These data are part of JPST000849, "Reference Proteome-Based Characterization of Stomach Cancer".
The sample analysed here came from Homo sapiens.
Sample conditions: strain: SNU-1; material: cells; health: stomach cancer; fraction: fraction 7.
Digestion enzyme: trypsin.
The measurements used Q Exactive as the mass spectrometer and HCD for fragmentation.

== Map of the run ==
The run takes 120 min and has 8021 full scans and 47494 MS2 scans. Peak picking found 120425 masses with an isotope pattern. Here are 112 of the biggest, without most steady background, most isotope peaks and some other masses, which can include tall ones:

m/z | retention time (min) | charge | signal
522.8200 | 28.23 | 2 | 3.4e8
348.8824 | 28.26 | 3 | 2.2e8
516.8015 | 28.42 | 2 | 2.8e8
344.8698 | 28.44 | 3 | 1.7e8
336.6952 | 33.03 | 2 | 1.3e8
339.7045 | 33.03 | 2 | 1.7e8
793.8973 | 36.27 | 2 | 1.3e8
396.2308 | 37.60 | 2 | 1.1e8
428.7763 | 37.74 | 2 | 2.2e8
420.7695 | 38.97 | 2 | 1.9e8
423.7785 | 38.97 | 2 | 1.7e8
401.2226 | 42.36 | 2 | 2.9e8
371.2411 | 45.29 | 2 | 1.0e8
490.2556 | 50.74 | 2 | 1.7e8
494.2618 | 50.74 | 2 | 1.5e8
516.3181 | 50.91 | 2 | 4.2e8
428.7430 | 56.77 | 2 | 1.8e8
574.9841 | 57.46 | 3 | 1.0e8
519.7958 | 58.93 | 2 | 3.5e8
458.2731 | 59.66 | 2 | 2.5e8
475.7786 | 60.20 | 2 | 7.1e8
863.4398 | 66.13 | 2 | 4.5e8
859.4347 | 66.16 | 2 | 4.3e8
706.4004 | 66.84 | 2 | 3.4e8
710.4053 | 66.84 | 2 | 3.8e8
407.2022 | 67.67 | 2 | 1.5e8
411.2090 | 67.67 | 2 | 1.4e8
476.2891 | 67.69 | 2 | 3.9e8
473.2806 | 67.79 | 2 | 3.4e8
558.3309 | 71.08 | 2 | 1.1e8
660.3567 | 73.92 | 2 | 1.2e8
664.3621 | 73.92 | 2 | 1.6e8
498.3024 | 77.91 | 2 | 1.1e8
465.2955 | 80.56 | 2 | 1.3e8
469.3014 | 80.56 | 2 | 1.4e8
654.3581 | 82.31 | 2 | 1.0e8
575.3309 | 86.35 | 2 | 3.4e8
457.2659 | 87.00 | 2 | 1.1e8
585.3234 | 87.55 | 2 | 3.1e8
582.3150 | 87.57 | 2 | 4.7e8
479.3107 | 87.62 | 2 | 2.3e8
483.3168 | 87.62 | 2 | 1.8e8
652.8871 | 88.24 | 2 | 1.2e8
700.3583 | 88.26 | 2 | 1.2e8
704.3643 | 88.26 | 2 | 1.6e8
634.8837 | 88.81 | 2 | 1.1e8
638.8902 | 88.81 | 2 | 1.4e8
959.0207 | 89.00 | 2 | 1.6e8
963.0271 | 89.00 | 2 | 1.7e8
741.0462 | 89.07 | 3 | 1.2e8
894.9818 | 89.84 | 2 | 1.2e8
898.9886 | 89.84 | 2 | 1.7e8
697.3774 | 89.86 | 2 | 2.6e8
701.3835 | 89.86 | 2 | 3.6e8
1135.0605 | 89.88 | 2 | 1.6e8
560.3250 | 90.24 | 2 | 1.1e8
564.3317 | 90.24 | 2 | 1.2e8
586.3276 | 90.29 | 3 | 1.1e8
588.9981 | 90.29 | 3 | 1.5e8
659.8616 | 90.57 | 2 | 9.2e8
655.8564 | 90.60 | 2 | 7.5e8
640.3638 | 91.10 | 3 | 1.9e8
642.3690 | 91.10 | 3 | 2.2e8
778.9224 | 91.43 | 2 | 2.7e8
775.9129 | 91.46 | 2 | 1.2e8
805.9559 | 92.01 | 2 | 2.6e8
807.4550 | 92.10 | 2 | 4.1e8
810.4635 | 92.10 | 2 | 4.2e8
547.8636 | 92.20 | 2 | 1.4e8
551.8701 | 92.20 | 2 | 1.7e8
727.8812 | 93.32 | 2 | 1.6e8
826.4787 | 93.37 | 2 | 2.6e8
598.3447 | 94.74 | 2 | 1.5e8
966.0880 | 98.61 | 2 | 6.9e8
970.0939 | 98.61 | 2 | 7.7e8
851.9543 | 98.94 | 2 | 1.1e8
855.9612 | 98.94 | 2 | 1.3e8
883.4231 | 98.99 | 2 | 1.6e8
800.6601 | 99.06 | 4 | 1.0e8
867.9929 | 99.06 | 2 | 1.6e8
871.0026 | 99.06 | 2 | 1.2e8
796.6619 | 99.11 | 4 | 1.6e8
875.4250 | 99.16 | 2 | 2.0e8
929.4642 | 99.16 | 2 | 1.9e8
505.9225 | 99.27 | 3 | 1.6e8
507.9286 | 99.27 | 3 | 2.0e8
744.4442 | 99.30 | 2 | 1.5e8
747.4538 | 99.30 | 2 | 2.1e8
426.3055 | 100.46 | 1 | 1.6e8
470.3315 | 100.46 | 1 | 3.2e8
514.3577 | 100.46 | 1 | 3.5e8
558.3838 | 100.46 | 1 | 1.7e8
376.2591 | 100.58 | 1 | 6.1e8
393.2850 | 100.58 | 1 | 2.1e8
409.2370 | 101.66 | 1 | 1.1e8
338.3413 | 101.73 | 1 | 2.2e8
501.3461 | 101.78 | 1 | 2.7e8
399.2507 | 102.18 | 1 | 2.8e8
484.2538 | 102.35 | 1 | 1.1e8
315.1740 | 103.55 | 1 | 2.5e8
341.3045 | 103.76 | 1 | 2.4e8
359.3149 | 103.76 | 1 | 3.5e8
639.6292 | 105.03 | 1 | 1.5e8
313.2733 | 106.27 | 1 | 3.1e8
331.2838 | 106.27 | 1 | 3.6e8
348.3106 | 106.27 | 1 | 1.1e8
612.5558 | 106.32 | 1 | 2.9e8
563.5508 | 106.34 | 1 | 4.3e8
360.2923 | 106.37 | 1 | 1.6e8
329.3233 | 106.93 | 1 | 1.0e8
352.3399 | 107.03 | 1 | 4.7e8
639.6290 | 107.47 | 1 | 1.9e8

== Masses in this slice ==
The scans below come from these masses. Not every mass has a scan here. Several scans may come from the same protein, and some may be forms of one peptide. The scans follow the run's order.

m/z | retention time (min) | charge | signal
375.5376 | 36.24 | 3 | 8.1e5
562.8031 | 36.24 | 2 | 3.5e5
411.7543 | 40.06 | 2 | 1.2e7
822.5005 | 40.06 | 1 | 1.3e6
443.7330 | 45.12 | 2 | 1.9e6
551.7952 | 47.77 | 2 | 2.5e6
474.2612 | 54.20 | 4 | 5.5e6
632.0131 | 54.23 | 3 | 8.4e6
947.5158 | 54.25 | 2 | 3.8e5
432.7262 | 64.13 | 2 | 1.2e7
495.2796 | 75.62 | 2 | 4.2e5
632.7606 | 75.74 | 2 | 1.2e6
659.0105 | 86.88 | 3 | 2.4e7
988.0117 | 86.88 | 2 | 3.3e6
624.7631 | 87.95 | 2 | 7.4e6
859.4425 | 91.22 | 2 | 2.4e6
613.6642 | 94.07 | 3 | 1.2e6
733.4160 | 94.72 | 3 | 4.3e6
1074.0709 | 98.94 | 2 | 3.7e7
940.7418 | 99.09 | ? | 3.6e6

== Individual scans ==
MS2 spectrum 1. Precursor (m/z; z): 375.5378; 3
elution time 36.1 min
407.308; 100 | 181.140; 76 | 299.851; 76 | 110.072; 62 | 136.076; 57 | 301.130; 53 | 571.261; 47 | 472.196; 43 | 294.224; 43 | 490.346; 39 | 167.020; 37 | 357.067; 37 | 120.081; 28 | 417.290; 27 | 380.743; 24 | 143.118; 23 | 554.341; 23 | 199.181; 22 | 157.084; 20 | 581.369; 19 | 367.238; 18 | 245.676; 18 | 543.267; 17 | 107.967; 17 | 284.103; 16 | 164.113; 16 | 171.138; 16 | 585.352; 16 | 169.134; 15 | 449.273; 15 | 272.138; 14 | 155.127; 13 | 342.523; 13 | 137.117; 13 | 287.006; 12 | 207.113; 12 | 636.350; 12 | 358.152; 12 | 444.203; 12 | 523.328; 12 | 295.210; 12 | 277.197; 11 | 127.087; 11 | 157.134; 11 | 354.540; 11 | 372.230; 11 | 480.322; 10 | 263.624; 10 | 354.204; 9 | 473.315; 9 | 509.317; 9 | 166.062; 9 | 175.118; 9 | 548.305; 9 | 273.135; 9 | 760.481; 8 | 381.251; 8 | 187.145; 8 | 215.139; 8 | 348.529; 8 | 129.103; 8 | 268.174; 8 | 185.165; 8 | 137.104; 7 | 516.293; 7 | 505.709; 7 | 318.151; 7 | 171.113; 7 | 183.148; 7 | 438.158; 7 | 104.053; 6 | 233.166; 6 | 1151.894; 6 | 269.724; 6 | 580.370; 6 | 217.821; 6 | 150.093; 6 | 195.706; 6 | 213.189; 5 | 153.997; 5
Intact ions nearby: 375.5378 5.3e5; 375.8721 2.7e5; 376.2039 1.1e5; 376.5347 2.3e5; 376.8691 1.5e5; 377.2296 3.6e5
Candidates:
  YHGNVM[+15.9949]LLR[+6.0201] - secure, 99%
Ions assigned: 104.053 is Imm-M, 110.072 is Imm-H, 136.076 is Imm-Y, 164.113 is y(1)-NH3, 181.140 is y(1), 273.135 is a(2), 277.197 is y(2)-NH3, 294.224 is y(2), 301.130 is b(2), 354.204 is prec-CH4SO+++, 354.540 is prec-CH4SO+++ iso1, 358.152 is b(3), 407.308 is y(3), 444.203 is a(4), 472.196 is b(4), 490.346 is y(4)-CH4SO, 543.267 is a(5), 554.341 is y(4), 571.261 is b(5), 760.481 is y(7)-CH4SO

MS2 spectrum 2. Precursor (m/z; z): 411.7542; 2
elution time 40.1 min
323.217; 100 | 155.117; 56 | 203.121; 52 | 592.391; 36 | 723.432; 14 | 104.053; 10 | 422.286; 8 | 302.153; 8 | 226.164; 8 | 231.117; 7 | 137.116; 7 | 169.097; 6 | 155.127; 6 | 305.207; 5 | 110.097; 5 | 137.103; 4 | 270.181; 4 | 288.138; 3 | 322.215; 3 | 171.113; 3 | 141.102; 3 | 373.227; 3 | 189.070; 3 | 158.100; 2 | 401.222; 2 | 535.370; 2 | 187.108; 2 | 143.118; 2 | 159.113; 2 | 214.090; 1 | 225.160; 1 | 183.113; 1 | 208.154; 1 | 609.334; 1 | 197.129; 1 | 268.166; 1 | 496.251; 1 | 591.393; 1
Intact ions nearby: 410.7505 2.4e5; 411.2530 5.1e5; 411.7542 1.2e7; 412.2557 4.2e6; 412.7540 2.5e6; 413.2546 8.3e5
Candidates:
  VMGLVPAK[+8.0142] - secure, 99%
Ions assigned: 104.053 is Imm-M, 137.116 is y(1)-H2O, 141.102 is int(PA-CO), 143.118 is int(GL-CO), 155.127 is y(1), 169.097 is int(PA), 171.113 is int(GL), 189.070 is int(MG), 197.129 is int(VP), 203.121 is a(2), 208.154 is y(2)-H2O, 226.164 is y(2), 231.117 is b(2), 268.166 is int(VPA), 270.181 is int(GLV), 288.138 is b(3), 302.153 is int(MGL), 305.207 is y(3)-H2O, 323.217 is y(3), 373.227 is a(4), 401.222 is b(4), 422.286 is y(4), 535.370 is y(5), 592.391 is y(6), 723.432 is y(7)

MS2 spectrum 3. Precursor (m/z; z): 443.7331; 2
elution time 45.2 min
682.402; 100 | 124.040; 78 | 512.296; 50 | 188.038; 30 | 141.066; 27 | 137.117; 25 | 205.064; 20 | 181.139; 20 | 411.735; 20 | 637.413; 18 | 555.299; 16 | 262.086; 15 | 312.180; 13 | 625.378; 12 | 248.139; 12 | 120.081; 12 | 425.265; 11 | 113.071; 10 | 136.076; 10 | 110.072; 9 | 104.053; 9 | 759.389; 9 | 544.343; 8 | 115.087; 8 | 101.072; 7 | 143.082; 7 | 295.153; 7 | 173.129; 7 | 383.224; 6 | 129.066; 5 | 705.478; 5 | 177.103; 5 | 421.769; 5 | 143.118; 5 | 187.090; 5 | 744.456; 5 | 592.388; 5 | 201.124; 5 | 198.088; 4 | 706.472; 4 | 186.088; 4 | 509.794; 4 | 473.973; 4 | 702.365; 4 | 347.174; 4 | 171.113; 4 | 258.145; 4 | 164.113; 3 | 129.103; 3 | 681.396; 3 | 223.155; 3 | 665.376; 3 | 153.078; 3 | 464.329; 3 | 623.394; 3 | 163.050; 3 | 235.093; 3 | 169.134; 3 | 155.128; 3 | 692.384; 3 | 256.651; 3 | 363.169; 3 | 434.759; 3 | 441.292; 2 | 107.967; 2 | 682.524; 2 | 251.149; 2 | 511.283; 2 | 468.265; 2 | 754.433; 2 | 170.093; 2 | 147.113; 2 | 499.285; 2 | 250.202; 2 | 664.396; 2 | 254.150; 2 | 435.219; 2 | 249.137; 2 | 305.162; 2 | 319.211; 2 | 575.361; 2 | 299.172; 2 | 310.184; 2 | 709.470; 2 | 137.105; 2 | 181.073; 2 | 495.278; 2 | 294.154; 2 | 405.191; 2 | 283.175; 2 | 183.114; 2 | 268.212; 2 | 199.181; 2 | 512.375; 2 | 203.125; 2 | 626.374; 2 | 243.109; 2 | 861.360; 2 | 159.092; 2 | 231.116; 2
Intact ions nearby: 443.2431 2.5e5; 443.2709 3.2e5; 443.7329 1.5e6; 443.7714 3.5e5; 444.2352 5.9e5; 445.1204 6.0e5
Candidates:
  GM[+15.9949]GLSLMR[+6.0201] - secure, 99%
Ions assigned: 104.053 is Imm-M, 141.066 is b(2)-CH4SO, 164.113 is y(1)-NH3, 181.139 is y(1), 198.088 is b(3)-CH4SO, 205.064 is b(2), 248.139 is y(4)-NH3++, 256.651 is y(4)++, 258.145 is int(GLS), 262.086 is b(3), 295.153 is y(2)-NH3, 312.180 is y(2), 411.735 is prec-CH4SO++, 425.265 is y(3), 435.219 is prec-NH3++, 512.296 is y(4), 625.378 is y(5), 664.396 is y(6)-H2O, 665.376 is y(6)-NH3, 682.402 is y(6)

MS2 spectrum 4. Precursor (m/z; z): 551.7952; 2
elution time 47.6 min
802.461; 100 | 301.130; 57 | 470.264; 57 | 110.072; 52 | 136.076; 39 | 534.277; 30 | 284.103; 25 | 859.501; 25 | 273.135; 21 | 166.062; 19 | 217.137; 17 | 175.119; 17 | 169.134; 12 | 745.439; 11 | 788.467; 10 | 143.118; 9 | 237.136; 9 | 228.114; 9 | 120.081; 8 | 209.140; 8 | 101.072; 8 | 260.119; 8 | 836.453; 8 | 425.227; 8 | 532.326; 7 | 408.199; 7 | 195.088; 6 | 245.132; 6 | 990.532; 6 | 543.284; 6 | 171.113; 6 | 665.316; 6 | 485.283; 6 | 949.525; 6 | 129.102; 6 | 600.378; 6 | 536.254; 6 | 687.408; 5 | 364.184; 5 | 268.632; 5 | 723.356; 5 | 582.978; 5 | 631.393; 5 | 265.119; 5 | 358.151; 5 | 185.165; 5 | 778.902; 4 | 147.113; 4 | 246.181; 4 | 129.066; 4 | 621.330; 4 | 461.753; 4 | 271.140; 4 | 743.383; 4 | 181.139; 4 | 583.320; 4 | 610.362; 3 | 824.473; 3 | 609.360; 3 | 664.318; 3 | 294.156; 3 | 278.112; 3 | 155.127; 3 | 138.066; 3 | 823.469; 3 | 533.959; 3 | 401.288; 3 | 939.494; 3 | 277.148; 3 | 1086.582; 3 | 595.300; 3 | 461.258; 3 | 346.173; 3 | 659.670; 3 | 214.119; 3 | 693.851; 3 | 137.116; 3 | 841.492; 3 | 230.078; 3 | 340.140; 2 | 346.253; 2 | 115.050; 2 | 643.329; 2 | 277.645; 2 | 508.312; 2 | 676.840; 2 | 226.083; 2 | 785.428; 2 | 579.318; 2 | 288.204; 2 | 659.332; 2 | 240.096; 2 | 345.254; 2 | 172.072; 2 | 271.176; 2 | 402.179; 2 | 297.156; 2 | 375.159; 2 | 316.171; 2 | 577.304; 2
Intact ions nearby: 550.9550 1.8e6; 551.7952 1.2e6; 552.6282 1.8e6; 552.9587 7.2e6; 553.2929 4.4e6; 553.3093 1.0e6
Relative to scan 1, the neutral mass is about 22.02 Da lighter. Recurring here: that scan's b(2) and b(3). Moved by the same mass: that scan's y(4) to 532.326.
Candidates:
  YHGNVMLLR - secure, 99%
Ions assigned: 110.072 is Imm-H, 136.076 is Imm-Y, 172.072 is int(GN), 175.119 is y(1), 195.088 is int(HG), 214.119 is int(NV), 217.137 is int(ML-CO), 245.132 is int(ML), 271.140 is int(GNV), 271.176 is y(2)-NH3, 273.135 is a(2), 288.204 is y(2), 301.130 is b(2), 340.140 is b(3)-H2O, 358.151 is b(3), 401.288 is y(3), 402.179 is int(GNVM), 408.199 is b(7)++, 461.753 is y(8)-NH3++, 470.264 is y(8)++, 532.326 is y(4), 543.284 is prec-NH3++, 631.393 is y(5), 745.439 is y(6), 785.428 is y(7)-NH3, 802.461 is y(7)

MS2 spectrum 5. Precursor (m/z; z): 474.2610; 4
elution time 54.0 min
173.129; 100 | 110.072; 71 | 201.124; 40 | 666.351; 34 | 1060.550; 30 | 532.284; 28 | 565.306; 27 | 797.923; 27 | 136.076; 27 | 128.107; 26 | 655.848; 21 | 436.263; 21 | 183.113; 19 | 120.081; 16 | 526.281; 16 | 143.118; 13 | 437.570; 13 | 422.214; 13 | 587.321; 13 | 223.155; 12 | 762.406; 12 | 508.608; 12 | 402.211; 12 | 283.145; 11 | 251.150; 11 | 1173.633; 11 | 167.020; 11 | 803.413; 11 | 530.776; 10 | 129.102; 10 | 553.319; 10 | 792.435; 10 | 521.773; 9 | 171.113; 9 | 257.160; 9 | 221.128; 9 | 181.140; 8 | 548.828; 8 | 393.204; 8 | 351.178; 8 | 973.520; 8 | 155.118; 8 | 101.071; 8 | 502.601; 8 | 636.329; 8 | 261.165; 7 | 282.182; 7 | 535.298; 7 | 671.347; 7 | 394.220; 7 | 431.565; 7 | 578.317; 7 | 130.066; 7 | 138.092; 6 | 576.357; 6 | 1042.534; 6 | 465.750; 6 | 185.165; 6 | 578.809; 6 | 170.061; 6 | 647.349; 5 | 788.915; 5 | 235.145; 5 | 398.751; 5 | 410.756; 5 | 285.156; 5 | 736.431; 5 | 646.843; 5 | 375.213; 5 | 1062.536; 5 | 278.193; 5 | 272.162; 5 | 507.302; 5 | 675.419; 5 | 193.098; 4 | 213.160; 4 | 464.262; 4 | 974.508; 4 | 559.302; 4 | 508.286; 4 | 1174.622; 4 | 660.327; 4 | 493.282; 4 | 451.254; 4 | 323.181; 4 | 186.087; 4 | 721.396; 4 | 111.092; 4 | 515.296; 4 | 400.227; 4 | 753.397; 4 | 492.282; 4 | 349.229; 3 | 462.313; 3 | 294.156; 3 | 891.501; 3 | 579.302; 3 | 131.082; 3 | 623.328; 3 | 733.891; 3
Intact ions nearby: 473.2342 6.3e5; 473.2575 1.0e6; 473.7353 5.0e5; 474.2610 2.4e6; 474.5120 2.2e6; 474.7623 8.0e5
Candidates:
  VTVAGGVHISGLHTESAPR[+6.0201] - secure, 99%
Ions assigned: 110.072 is Imm-H, 143.118 is int(VA-CO), 171.113 is int(VA), 173.129 is a(2), 181.140 is y(1), 183.113 is b(2)-H2O, 186.087 is int(AGG), 201.124 is b(2), 223.155 is int(HI-CO), 251.150 is int(HI), 261.165 is y(2)-NH3, 272.162 is int(TVA), 278.193 is y(2), 282.182 is b(3)-H2O, 285.156 is int(VAGG), 294.156 is int(GVH), 349.229 is y(3), 351.178 is int(GGVH), 393.204 is y(7)-H2O++, 402.211 is y(7)++, 436.263 is y(4), 437.570 is y(12)+++, 508.608 is y(15)+++, 521.773 is y(10)-H2O++, 530.776 is y(10)++, 532.284 is y(16)+++, 565.306 is y(5), 578.317 is y(11)-H2O++, 578.809 is y(11)-NH3++, 587.321 is y(11)++, 646.843 is y(12)-H2O++, 647.349 is y(12)-H2O++ iso1, 655.848 is y(12)++, 666.351 is y(6), 721.396 is b(8), 733.891 is y(14)++, 753.397 is y(15)-H2O++, 762.406 is y(15)++, 788.915 is y(16)-H2O++, 797.923 is y(16)++, 803.413 is y(7), 973.520 is y(9), 1042.534 is y(10)-H2O, 1060.550 is y(10), 1173.633 is y(11)

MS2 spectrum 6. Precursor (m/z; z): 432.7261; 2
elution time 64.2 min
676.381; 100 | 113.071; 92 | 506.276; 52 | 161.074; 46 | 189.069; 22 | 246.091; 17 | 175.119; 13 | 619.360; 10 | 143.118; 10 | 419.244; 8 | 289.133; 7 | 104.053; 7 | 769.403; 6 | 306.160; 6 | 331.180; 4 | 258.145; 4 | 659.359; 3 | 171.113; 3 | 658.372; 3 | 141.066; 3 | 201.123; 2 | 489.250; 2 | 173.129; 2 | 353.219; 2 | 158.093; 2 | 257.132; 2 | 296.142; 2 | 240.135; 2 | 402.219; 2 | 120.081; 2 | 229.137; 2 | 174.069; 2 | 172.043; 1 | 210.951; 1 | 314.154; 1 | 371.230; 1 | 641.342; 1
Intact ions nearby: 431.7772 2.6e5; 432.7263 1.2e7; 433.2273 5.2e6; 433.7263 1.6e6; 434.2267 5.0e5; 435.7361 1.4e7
Candidates:
  GMGLSLMR - secure, 99%
Ions assigned: 104.053 is Imm-M, 143.118 is int(GL-CO), 158.093 is y(1)-NH3, 161.074 is a(2), 171.113 is int(GL), 173.129 is int(LS-CO), 175.119 is y(1), 189.069 is b(2), 201.123 is int(LS), 240.135 is int(GLS-H2O), 246.091 is b(3), 258.145 is int(GLS), 289.133 is y(2)-NH3, 306.160 is y(2), 371.230 is int(GLSL), 402.219 is y(3)-NH3, 419.244 is y(3), 489.250 is y(4)-NH3, 506.276 is y(4), 619.360 is y(5), 658.372 is y(6)-H2O, 659.359 is y(6)-NH3, 676.381 is y(6)

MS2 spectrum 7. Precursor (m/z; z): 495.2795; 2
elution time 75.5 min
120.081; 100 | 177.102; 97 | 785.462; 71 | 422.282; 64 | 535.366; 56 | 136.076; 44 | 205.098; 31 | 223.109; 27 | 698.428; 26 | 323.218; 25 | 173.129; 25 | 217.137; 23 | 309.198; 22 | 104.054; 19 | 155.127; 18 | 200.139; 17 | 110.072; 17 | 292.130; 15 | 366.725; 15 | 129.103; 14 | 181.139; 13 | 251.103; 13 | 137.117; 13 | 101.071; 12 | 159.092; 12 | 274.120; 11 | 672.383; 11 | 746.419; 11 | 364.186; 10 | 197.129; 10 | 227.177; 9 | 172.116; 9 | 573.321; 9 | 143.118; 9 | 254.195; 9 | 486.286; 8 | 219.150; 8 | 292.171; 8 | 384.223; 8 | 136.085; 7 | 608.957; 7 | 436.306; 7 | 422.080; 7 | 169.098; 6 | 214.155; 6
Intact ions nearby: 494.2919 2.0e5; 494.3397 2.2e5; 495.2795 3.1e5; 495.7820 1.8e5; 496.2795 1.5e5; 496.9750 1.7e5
Candidates:
  GFSYLLAGR[+6.0201] - secure, 99%
Ions assigned: 120.081 is Imm-F, 136.076 is Imm-Y, 177.102 is a(2), 181.139 is y(1), 205.098 is b(2), 223.109 is int(SY-CO), 227.177 is int(LL), 251.103 is int(SY), 274.120 is b(3)-H2O, 292.130 is b(3), 292.171 is y(3)-NH3, 309.198 is y(3), 364.186 is int(SYL), 422.282 is y(4), 535.366 is y(5), 698.428 is y(6), 785.462 is y(7)

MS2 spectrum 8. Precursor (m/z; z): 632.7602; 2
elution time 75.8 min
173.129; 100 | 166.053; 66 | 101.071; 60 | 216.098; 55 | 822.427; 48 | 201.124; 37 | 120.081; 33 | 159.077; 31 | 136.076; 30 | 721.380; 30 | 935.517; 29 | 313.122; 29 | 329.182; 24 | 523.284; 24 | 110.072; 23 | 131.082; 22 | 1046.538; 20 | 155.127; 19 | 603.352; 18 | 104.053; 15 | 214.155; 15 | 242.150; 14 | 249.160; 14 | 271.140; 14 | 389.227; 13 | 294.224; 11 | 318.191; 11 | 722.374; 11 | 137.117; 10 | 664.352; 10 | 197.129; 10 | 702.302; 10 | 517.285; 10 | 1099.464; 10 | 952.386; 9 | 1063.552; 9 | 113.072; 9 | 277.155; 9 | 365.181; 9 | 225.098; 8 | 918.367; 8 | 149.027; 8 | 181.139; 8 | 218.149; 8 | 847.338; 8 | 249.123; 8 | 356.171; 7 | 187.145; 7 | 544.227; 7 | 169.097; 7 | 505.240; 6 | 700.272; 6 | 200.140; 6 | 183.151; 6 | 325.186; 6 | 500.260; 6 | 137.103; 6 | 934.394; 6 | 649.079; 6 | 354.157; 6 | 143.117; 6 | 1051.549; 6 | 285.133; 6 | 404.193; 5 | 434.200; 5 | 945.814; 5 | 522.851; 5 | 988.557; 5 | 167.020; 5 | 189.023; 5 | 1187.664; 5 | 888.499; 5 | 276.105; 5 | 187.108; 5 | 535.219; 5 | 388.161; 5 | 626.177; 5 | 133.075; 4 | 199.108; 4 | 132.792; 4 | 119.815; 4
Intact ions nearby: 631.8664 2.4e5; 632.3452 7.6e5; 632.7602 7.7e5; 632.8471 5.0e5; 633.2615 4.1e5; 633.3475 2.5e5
Candidates:
  TGGMAFHSYFM[+15.9949] - secure, 99%
Ions assigned: 104.053 is Imm-M, 110.072 is Imm-H, 120.081 is Imm-F, 131.082 is a(2), 136.076 is Imm-Y, 159.077 is b(2), 166.053 is y(1), 216.098 is b(3), 249.123 is y(2)-CH4SO, 313.122 is y(2), 356.171 is int(AFH), 388.161 is int(HSY), 700.272 is y(5), 702.302 is b(7), 847.338 is y(6), 918.367 is y(7), 934.394 is b(9)-H2O, 952.386 is b(9), 1099.464 is b(10)

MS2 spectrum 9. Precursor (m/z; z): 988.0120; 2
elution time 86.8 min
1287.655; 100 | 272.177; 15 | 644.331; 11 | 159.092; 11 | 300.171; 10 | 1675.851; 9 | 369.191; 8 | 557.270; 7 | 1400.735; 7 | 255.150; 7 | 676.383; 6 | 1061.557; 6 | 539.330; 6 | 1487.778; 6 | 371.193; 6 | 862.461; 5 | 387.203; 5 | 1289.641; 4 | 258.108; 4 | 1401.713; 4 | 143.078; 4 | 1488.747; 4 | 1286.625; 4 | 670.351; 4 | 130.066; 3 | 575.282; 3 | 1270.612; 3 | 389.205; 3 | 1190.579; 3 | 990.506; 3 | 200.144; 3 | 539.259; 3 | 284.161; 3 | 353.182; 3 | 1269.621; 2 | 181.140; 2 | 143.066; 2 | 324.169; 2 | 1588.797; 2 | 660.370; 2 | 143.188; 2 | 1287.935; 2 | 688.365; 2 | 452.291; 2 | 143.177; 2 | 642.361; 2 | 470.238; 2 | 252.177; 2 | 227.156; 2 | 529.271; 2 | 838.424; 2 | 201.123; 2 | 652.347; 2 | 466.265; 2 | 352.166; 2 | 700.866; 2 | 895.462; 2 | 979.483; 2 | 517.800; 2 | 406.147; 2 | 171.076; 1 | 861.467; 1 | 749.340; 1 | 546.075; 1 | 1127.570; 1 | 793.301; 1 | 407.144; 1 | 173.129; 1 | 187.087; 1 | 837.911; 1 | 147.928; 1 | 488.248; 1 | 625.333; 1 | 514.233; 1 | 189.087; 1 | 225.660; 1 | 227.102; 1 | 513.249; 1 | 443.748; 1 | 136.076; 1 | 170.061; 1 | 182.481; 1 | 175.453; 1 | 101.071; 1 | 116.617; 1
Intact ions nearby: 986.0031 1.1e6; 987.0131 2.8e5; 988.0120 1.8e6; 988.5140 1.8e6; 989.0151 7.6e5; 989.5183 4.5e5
Candidates:
  WLSTSIPEAQWHSSLAR[+6.0201] - secure, 99%
Ions assigned: 101.071 is Imm-Q, 159.092 is Imm-W, 171.076 is int(ST-H2O), 173.129 is int(LS-CO), 181.140 is y(1), 189.087 is int(ST), 201.123 is int(LS), 227.102 is int(PE), 252.177 is y(2), 272.177 is a(2), 300.171 is b(2), 369.191 is b(3)-H2O, 387.203 is b(3), 389.205 is int(LSTS), 452.291 is y(4), 470.238 is b(4)-H2O, 488.248 is b(4), 539.330 is y(5), 557.270 is b(5)-H2O, 575.282 is b(5), 644.331 is y(11)++, 660.370 is a(6), 670.351 is b(6)-H2O, 676.383 is y(6), 688.365 is b(6), 700.866 is y(12)++, 749.340 is int(PEAQWH), 838.424 is y(15)++, 862.461 is y(7), 979.483 is prec-NH3++, 990.506 is y(8), 1061.557 is y(9), 1190.579 is y(10), 1269.621 is y(11)-H2O, 1270.612 is y(11)-NH3, 1287.655 is y(11), 1400.735 is y(12), 1487.778 is y(13), 1588.797 is y(14), 1675.851 is y(15)

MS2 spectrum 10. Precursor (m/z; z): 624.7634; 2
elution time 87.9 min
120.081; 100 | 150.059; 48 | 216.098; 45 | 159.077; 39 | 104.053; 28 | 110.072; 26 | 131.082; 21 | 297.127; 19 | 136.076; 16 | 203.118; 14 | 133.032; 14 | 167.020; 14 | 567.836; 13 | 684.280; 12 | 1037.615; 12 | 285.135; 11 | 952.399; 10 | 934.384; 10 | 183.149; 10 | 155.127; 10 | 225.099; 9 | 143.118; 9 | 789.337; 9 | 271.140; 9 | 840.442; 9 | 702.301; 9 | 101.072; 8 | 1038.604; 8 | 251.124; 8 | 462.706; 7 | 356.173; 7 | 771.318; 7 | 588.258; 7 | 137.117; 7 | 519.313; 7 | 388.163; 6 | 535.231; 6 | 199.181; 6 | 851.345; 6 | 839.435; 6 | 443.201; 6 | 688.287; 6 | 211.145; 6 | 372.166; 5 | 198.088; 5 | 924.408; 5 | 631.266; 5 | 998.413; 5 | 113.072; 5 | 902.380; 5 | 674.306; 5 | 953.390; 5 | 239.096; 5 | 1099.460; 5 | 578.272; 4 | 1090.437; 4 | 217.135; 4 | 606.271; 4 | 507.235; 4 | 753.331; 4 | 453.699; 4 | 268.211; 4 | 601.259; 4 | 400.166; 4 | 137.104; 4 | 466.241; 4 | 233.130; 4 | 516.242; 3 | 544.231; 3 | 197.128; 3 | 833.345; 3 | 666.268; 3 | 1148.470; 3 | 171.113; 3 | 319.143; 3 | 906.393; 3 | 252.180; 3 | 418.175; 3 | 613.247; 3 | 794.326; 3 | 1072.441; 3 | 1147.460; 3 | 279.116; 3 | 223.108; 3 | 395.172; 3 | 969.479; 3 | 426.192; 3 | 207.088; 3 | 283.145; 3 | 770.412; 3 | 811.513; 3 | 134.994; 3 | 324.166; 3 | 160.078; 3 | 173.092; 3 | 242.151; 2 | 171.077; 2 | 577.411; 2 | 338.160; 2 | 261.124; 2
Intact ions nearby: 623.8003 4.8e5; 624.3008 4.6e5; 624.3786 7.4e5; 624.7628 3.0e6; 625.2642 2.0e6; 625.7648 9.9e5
Against scan 8, this peptide measures about 15.99 Da lighter. The peaks in common include scan 8's b(2), b(3), b(7), b(9) and b(10). Moved by the same mass: that scan's y(1) to 150.059, y(2) to 297.127, y(5) to 684.280, y(7) to 902.380.
Candidates:
  TGGMAFHSYFM - secure, 99%
Ions assigned: 104.053 is Imm-M, 110.072 is Imm-H, 120.081 is Imm-F, 131.082 is a(2), 136.076 is Imm-Y, 150.059 is y(1), 159.077 is b(2), 198.088 is b(3)-H2O, 207.088 is int(HS-H2O), 216.098 is b(3), 225.099 is int(HS), 279.116 is y(2)-H2O, 285.135 is int(FH), 297.127 is y(2), 356.173 is int(AFH), 372.166 is int(FHS), 388.163 is int(HSY), 395.172 is b(8)++, 400.166 is b(5)-H2O, 418.175 is b(5), 443.201 is int(AFHS), 535.231 is int(FHSY), 666.268 is y(5)-H2O, 674.306 is a(7), 684.280 is y(5), 702.301 is b(7), 771.318 is b(8)-H2O, 789.337 is b(8), 902.380 is y(7), 924.408 is a(9), 934.384 is b(9)-H2O, 952.399 is b(9), 1072.441 is y(9)-H2O, 1090.437 is y(9), 1099.460 is b(10), 1147.460 is y(10), 1148.470 is y(10) iso1

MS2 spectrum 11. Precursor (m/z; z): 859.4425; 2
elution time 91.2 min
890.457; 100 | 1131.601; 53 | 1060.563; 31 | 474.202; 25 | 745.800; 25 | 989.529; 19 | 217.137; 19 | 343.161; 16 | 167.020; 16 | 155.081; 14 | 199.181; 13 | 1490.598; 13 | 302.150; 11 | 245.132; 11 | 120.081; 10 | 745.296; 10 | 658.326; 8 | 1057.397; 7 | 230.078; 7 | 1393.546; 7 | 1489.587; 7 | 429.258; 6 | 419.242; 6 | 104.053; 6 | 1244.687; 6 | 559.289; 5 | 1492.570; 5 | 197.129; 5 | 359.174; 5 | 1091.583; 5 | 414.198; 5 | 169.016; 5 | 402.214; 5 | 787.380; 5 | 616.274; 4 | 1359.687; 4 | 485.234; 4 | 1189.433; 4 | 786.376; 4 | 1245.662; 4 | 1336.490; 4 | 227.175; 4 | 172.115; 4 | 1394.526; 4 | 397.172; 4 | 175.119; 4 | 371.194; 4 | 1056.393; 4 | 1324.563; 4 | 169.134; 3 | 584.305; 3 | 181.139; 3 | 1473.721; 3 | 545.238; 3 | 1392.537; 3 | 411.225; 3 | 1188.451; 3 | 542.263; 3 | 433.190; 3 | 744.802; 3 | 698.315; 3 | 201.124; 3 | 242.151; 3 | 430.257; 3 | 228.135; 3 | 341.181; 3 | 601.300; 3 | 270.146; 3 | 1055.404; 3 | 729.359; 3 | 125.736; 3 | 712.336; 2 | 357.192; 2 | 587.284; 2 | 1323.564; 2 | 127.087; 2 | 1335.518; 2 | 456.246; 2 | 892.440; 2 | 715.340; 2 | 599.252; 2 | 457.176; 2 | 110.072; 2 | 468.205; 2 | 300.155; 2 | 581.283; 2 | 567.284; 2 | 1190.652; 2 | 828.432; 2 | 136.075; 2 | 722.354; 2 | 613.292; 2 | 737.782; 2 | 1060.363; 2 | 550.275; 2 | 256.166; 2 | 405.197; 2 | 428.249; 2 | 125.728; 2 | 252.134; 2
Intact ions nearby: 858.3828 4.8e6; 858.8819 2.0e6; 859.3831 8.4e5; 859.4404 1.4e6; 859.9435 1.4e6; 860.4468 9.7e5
Candidates:
  MLNDIAAVPATAMPFR - secure, 99%
Ions assigned: 104.053 is Imm-M, 120.081 is Imm-F, 169.134 is int(VP-CO), 175.119 is y(1), 197.129 is int(VP), 217.137 is a(2), 228.135 is int(LN), 230.078 is int(ND), 242.151 is int(AAV), 245.132 is b(2), 252.134 is int(PAT-H2O), 256.166 is int(IAA), 270.146 is int(PAT), 300.155 is int(DIA), 341.181 is int(PATA), 343.161 is int(LND), 359.174 is b(3), 371.194 is int(DIAA), 402.214 is y(3)-NH3, 414.198 is int(NDIA), 419.242 is y(3), 456.246 is int(LNDI), 457.176 is b(4)-NH3, 474.202 is b(4), 550.275 is y(4), 559.289 is a(5), 587.284 is b(5), 658.326 is b(6), 712.336 is b(7)-NH3, 722.354 is y(6), 729.359 is b(7), 828.432 is b(8), 890.457 is y(8), 989.529 is y(9), 1060.563 is y(10), 1131.601 is y(11), 1244.687 is y(12), 1359.687 is y(13)

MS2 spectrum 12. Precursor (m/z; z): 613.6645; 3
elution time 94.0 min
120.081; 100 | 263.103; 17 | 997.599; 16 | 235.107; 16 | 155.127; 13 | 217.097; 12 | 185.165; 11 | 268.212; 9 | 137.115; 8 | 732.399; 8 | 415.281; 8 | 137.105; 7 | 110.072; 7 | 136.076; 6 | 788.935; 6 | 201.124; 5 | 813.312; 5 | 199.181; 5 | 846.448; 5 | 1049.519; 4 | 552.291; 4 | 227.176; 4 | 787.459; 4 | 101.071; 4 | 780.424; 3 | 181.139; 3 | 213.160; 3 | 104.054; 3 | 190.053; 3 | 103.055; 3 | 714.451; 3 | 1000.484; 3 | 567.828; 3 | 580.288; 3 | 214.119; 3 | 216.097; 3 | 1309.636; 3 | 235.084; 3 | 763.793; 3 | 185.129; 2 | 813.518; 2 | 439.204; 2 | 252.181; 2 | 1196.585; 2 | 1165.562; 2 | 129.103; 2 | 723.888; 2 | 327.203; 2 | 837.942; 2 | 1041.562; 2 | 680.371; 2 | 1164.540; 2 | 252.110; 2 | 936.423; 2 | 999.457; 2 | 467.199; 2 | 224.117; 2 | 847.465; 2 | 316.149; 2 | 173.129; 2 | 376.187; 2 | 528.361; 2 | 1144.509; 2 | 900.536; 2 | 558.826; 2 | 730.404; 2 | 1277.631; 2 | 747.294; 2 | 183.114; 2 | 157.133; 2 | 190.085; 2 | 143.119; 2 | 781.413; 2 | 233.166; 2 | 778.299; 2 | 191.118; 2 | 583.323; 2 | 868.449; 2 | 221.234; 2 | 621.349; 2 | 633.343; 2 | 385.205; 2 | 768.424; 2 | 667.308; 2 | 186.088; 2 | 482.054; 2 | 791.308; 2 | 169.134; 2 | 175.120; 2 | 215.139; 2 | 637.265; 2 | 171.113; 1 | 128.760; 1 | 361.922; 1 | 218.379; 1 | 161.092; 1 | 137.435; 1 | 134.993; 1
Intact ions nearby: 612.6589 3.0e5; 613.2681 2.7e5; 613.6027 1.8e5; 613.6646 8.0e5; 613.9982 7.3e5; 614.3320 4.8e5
Candidates:
  FDLSQNHPLGMAIFLK[+8.0142] - secure, 99%
Ions assigned: 101.071 is Imm-Q, 104.054 is Imm-M, 110.072 is Imm-H, 120.081 is Imm-F, 137.115 is y(1)-H2O, 143.119 is int(LG-CO), 155.127 is y(1), 157.133 is int(AI-CO), 171.113 is int(LG), 173.129 is int(LS-CO), 183.114 is int(LS-H2O), 185.129 is int(AI), 201.124 is int(LS), 216.097 is int(SQ), 235.107 is a(2), 252.110 is int(NH), 263.103 is b(2), 268.212 is y(2), 316.149 is int(DLS), 376.187 is b(3), 415.281 is y(3), 467.199 is int(SQNH), 528.361 is y(4), 567.828 is y(10)++, 583.323 is int(PLGMAI), 680.371 is y(12)-NH3++, 723.888 is y(13)-NH3++, 732.399 is y(13)++, 780.424 is y(14)-NH3++, 787.459 is y(7), 788.935 is y(14)++, 837.942 is y(15)-NH3++, 846.448 is y(15)++, 900.536 is y(8), 997.599 is y(9)

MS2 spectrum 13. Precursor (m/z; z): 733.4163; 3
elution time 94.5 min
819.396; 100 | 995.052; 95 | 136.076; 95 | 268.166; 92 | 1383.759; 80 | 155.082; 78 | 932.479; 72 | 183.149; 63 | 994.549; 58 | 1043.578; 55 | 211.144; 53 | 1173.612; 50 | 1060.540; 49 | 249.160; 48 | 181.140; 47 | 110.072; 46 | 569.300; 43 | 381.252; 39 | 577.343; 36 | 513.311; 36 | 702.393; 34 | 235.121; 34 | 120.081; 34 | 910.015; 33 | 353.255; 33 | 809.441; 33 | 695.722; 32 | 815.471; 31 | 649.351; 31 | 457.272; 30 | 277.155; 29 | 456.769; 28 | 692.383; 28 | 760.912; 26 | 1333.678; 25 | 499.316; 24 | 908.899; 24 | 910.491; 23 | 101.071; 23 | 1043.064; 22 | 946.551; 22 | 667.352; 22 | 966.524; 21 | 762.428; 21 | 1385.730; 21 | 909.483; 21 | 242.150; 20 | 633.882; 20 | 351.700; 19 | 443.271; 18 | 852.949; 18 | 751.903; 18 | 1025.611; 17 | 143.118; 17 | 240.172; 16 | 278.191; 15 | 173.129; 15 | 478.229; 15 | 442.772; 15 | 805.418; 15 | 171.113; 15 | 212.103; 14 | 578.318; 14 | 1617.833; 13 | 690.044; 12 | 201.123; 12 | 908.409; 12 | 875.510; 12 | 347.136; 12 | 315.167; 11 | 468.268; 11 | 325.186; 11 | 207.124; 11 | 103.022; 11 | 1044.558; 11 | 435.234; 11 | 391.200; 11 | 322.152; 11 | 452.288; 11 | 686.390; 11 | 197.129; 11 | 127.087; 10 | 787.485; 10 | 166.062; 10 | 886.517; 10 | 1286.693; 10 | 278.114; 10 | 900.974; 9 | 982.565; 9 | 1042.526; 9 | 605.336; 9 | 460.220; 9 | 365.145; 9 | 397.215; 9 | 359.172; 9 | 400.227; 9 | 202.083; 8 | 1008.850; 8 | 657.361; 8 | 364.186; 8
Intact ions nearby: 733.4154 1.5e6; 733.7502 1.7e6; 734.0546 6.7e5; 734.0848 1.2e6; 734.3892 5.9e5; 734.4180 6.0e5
Candidates:
  IPGLLSPHPLLQLSYTATDR[+6.0201] - secure, 99%
Ions assigned: 101.071 is Imm-Q, 110.072 is Imm-H, 127.087 is int(PG-CO), 136.076 is Imm-Y, 143.118 is int(GL-CO), 155.082 is int(PG), 171.113 is int(GL), 173.129 is int(LS-CO), 181.140 is y(1), 183.149 is a(2), 201.123 is int(LS), 207.124 is int(PH-CO), 211.144 is b(2), 235.121 is int(PH), 240.172 is a(3), 242.150 is int(LQ), 268.166 is b(3), 322.152 is int(SPH), 353.255 is a(4), 364.186 is int(LSY), 381.252 is b(4), 397.215 is y(3), 435.234 is int(LSPH), 452.288 is int(PLLQ), 456.769 is b(9)++, 457.272 is b(9)++ iso1, 513.311 is b(10)++, 569.300 is y(5), 578.318 is y(10)-H2O++, 633.882 is b(12)++, 692.383 is y(12)++, 695.722 is y(19)+++, 751.903 is y(13)-H2O++, 760.912 is y(13)++, 787.485 is a(8), 809.441 is y(14)++, 815.471 is b(8), 819.396 is y(7), 852.949 is y(15)++, 900.974 is y(16)-NH3++, 909.483 is y(16)++, 932.479 is y(8), 994.549 is y(18)++, 995.052 is y(18)++ iso1, 1025.611 is b(10), 1042.526 is y(9)-H2O, 1043.064 is y(19)++, 1060.540 is y(9), 1173.612 is y(10), 1286.693 is y(11), 1383.759 is y(12)

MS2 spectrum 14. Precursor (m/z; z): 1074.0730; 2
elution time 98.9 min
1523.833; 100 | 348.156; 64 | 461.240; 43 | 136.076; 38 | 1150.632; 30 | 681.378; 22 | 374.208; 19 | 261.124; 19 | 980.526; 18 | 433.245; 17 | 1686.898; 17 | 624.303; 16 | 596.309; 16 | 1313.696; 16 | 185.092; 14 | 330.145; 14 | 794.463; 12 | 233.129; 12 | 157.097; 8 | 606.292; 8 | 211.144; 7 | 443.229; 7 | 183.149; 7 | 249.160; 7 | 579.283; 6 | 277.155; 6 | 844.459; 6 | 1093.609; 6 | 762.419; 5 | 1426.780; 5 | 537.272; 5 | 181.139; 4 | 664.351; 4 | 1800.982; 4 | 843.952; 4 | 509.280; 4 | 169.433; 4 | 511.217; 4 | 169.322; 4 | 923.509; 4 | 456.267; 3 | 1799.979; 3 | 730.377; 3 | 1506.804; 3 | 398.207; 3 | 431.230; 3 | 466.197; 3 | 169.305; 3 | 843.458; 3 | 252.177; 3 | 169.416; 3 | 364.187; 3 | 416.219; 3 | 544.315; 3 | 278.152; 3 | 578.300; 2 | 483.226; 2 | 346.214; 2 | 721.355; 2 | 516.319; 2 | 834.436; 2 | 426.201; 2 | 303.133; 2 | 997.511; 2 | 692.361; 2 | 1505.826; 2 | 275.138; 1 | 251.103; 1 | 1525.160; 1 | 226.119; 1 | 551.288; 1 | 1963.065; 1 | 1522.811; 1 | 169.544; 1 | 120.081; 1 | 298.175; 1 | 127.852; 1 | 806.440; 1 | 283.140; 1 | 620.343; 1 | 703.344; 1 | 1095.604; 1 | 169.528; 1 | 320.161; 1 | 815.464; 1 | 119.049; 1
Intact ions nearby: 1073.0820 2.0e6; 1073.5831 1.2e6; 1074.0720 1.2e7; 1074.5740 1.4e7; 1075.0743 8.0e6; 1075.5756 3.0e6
Candidates:
  SPYLYPLYGLGELPQGFAR[+6.0201] - secure, 99%
Ions assigned: 120.081 is Imm-F, 136.076 is Imm-Y, 157.097 is a(2), 181.139 is y(1), 183.149 is int(PL-CO), 185.092 is b(2), 211.144 is int(PL), 226.119 is int(PQ), 233.129 is int(PY-CO), 249.160 is int(YL-CO), 252.177 is y(2), 261.124 is int(PY), 277.155 is int(YL), 283.140 is int(PQG), 320.161 is a(3), 330.145 is b(3)-H2O, 348.156 is b(3), 374.208 is int(PYL), 431.230 is int(PLYG), 433.245 is a(4), 443.229 is b(4)-H2O, 456.267 is y(4), 461.240 is b(4), 537.272 is int(PYLY), 544.315 is int(PLYGL), 596.309 is a(5), 606.292 is b(5)-H2O, 624.303 is b(5), 664.351 is y(6)-NH3, 681.378 is y(6), 703.344 is b(6)-H2O, 721.355 is b(6), 762.419 is y(14)++, 794.463 is y(7), 806.440 is a(7), 834.436 is b(7), 843.952 is y(15)++, 844.459 is y(15)++ iso1, 923.509 is y(8), 980.526 is y(9), 997.511 is b(8), 1093.609 is y(10), 1150.632 is y(11), 1313.696 is y(12), 1426.780 is y(13), 1505.826 is y(14)-H2O, 1506.804 is y(14)-NH3, 1523.833 is y(14), 1686.898 is y(15), 1799.979 is y(16), 1800.982 is y(16) iso1

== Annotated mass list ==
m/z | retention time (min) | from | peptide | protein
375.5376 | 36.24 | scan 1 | YHGNVM[+15.9949]LLR[+6.0201] | FASN
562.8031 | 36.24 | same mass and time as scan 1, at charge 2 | YHGNVM[+15.9949]LLR[+6.0201] | FASN
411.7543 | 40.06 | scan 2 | VMGLVPAK[+8.0142] | FASN
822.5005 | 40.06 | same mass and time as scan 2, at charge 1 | VMGLVPAK[+8.0142] | FASN
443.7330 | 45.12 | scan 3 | GM[+15.9949]GLSLMR[+6.0201] | FASN
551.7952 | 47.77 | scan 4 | YHGNVMLLR | FASN
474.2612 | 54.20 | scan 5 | VTVAGGVHISGLHTESAPR[+6.0201] | FASN
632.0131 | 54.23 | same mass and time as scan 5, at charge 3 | VTVAGGVHISGLHTESAPR[+6.0201] | FASN
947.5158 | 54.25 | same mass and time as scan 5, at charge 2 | VTVAGGVHISGLHTESAPR[+6.0201] | FASN
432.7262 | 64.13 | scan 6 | GMGLSLMR | FASN
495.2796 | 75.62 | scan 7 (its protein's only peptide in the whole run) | GFSYLLAGR[+6.0201] | PEX16 (rests on one peptide)
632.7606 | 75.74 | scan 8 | TGGMAFHSYFM[+15.9949] | FASN
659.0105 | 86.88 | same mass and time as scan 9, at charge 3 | WLSTSIPEAQWHSSLAR[+6.0201] | FASN
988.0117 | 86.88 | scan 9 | WLSTSIPEAQWHSSLAR[+6.0201] | FASN
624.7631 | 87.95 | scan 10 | TGGMAFHSYFM | FASN
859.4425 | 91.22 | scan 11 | MLNDIAAVPATAMPFR | FASN
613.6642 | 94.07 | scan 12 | FDLSQNHPLGMAIFLK[+8.0142] | FASN
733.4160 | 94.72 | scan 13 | IPGLLSPHPLLQLSYTATDR[+6.0201] | FASN
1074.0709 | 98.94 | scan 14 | SPYLYPLYGLGELPQGFAR[+6.0201] | GDI2 (or a close relative)
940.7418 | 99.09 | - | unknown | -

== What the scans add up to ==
- Scans 1, 2, 3, 4, 5, 6, 8, 9, 10, 11, 12 and 13: 9 peptides of Fatty acid synthase (FASN, P49327). These scans cover residues 453-468, 505-512, 677-687, 712-728, 1086-1104, 1256-1275, 1613-1620, 1772-1787 and 2439-2447 of its 2511 residues.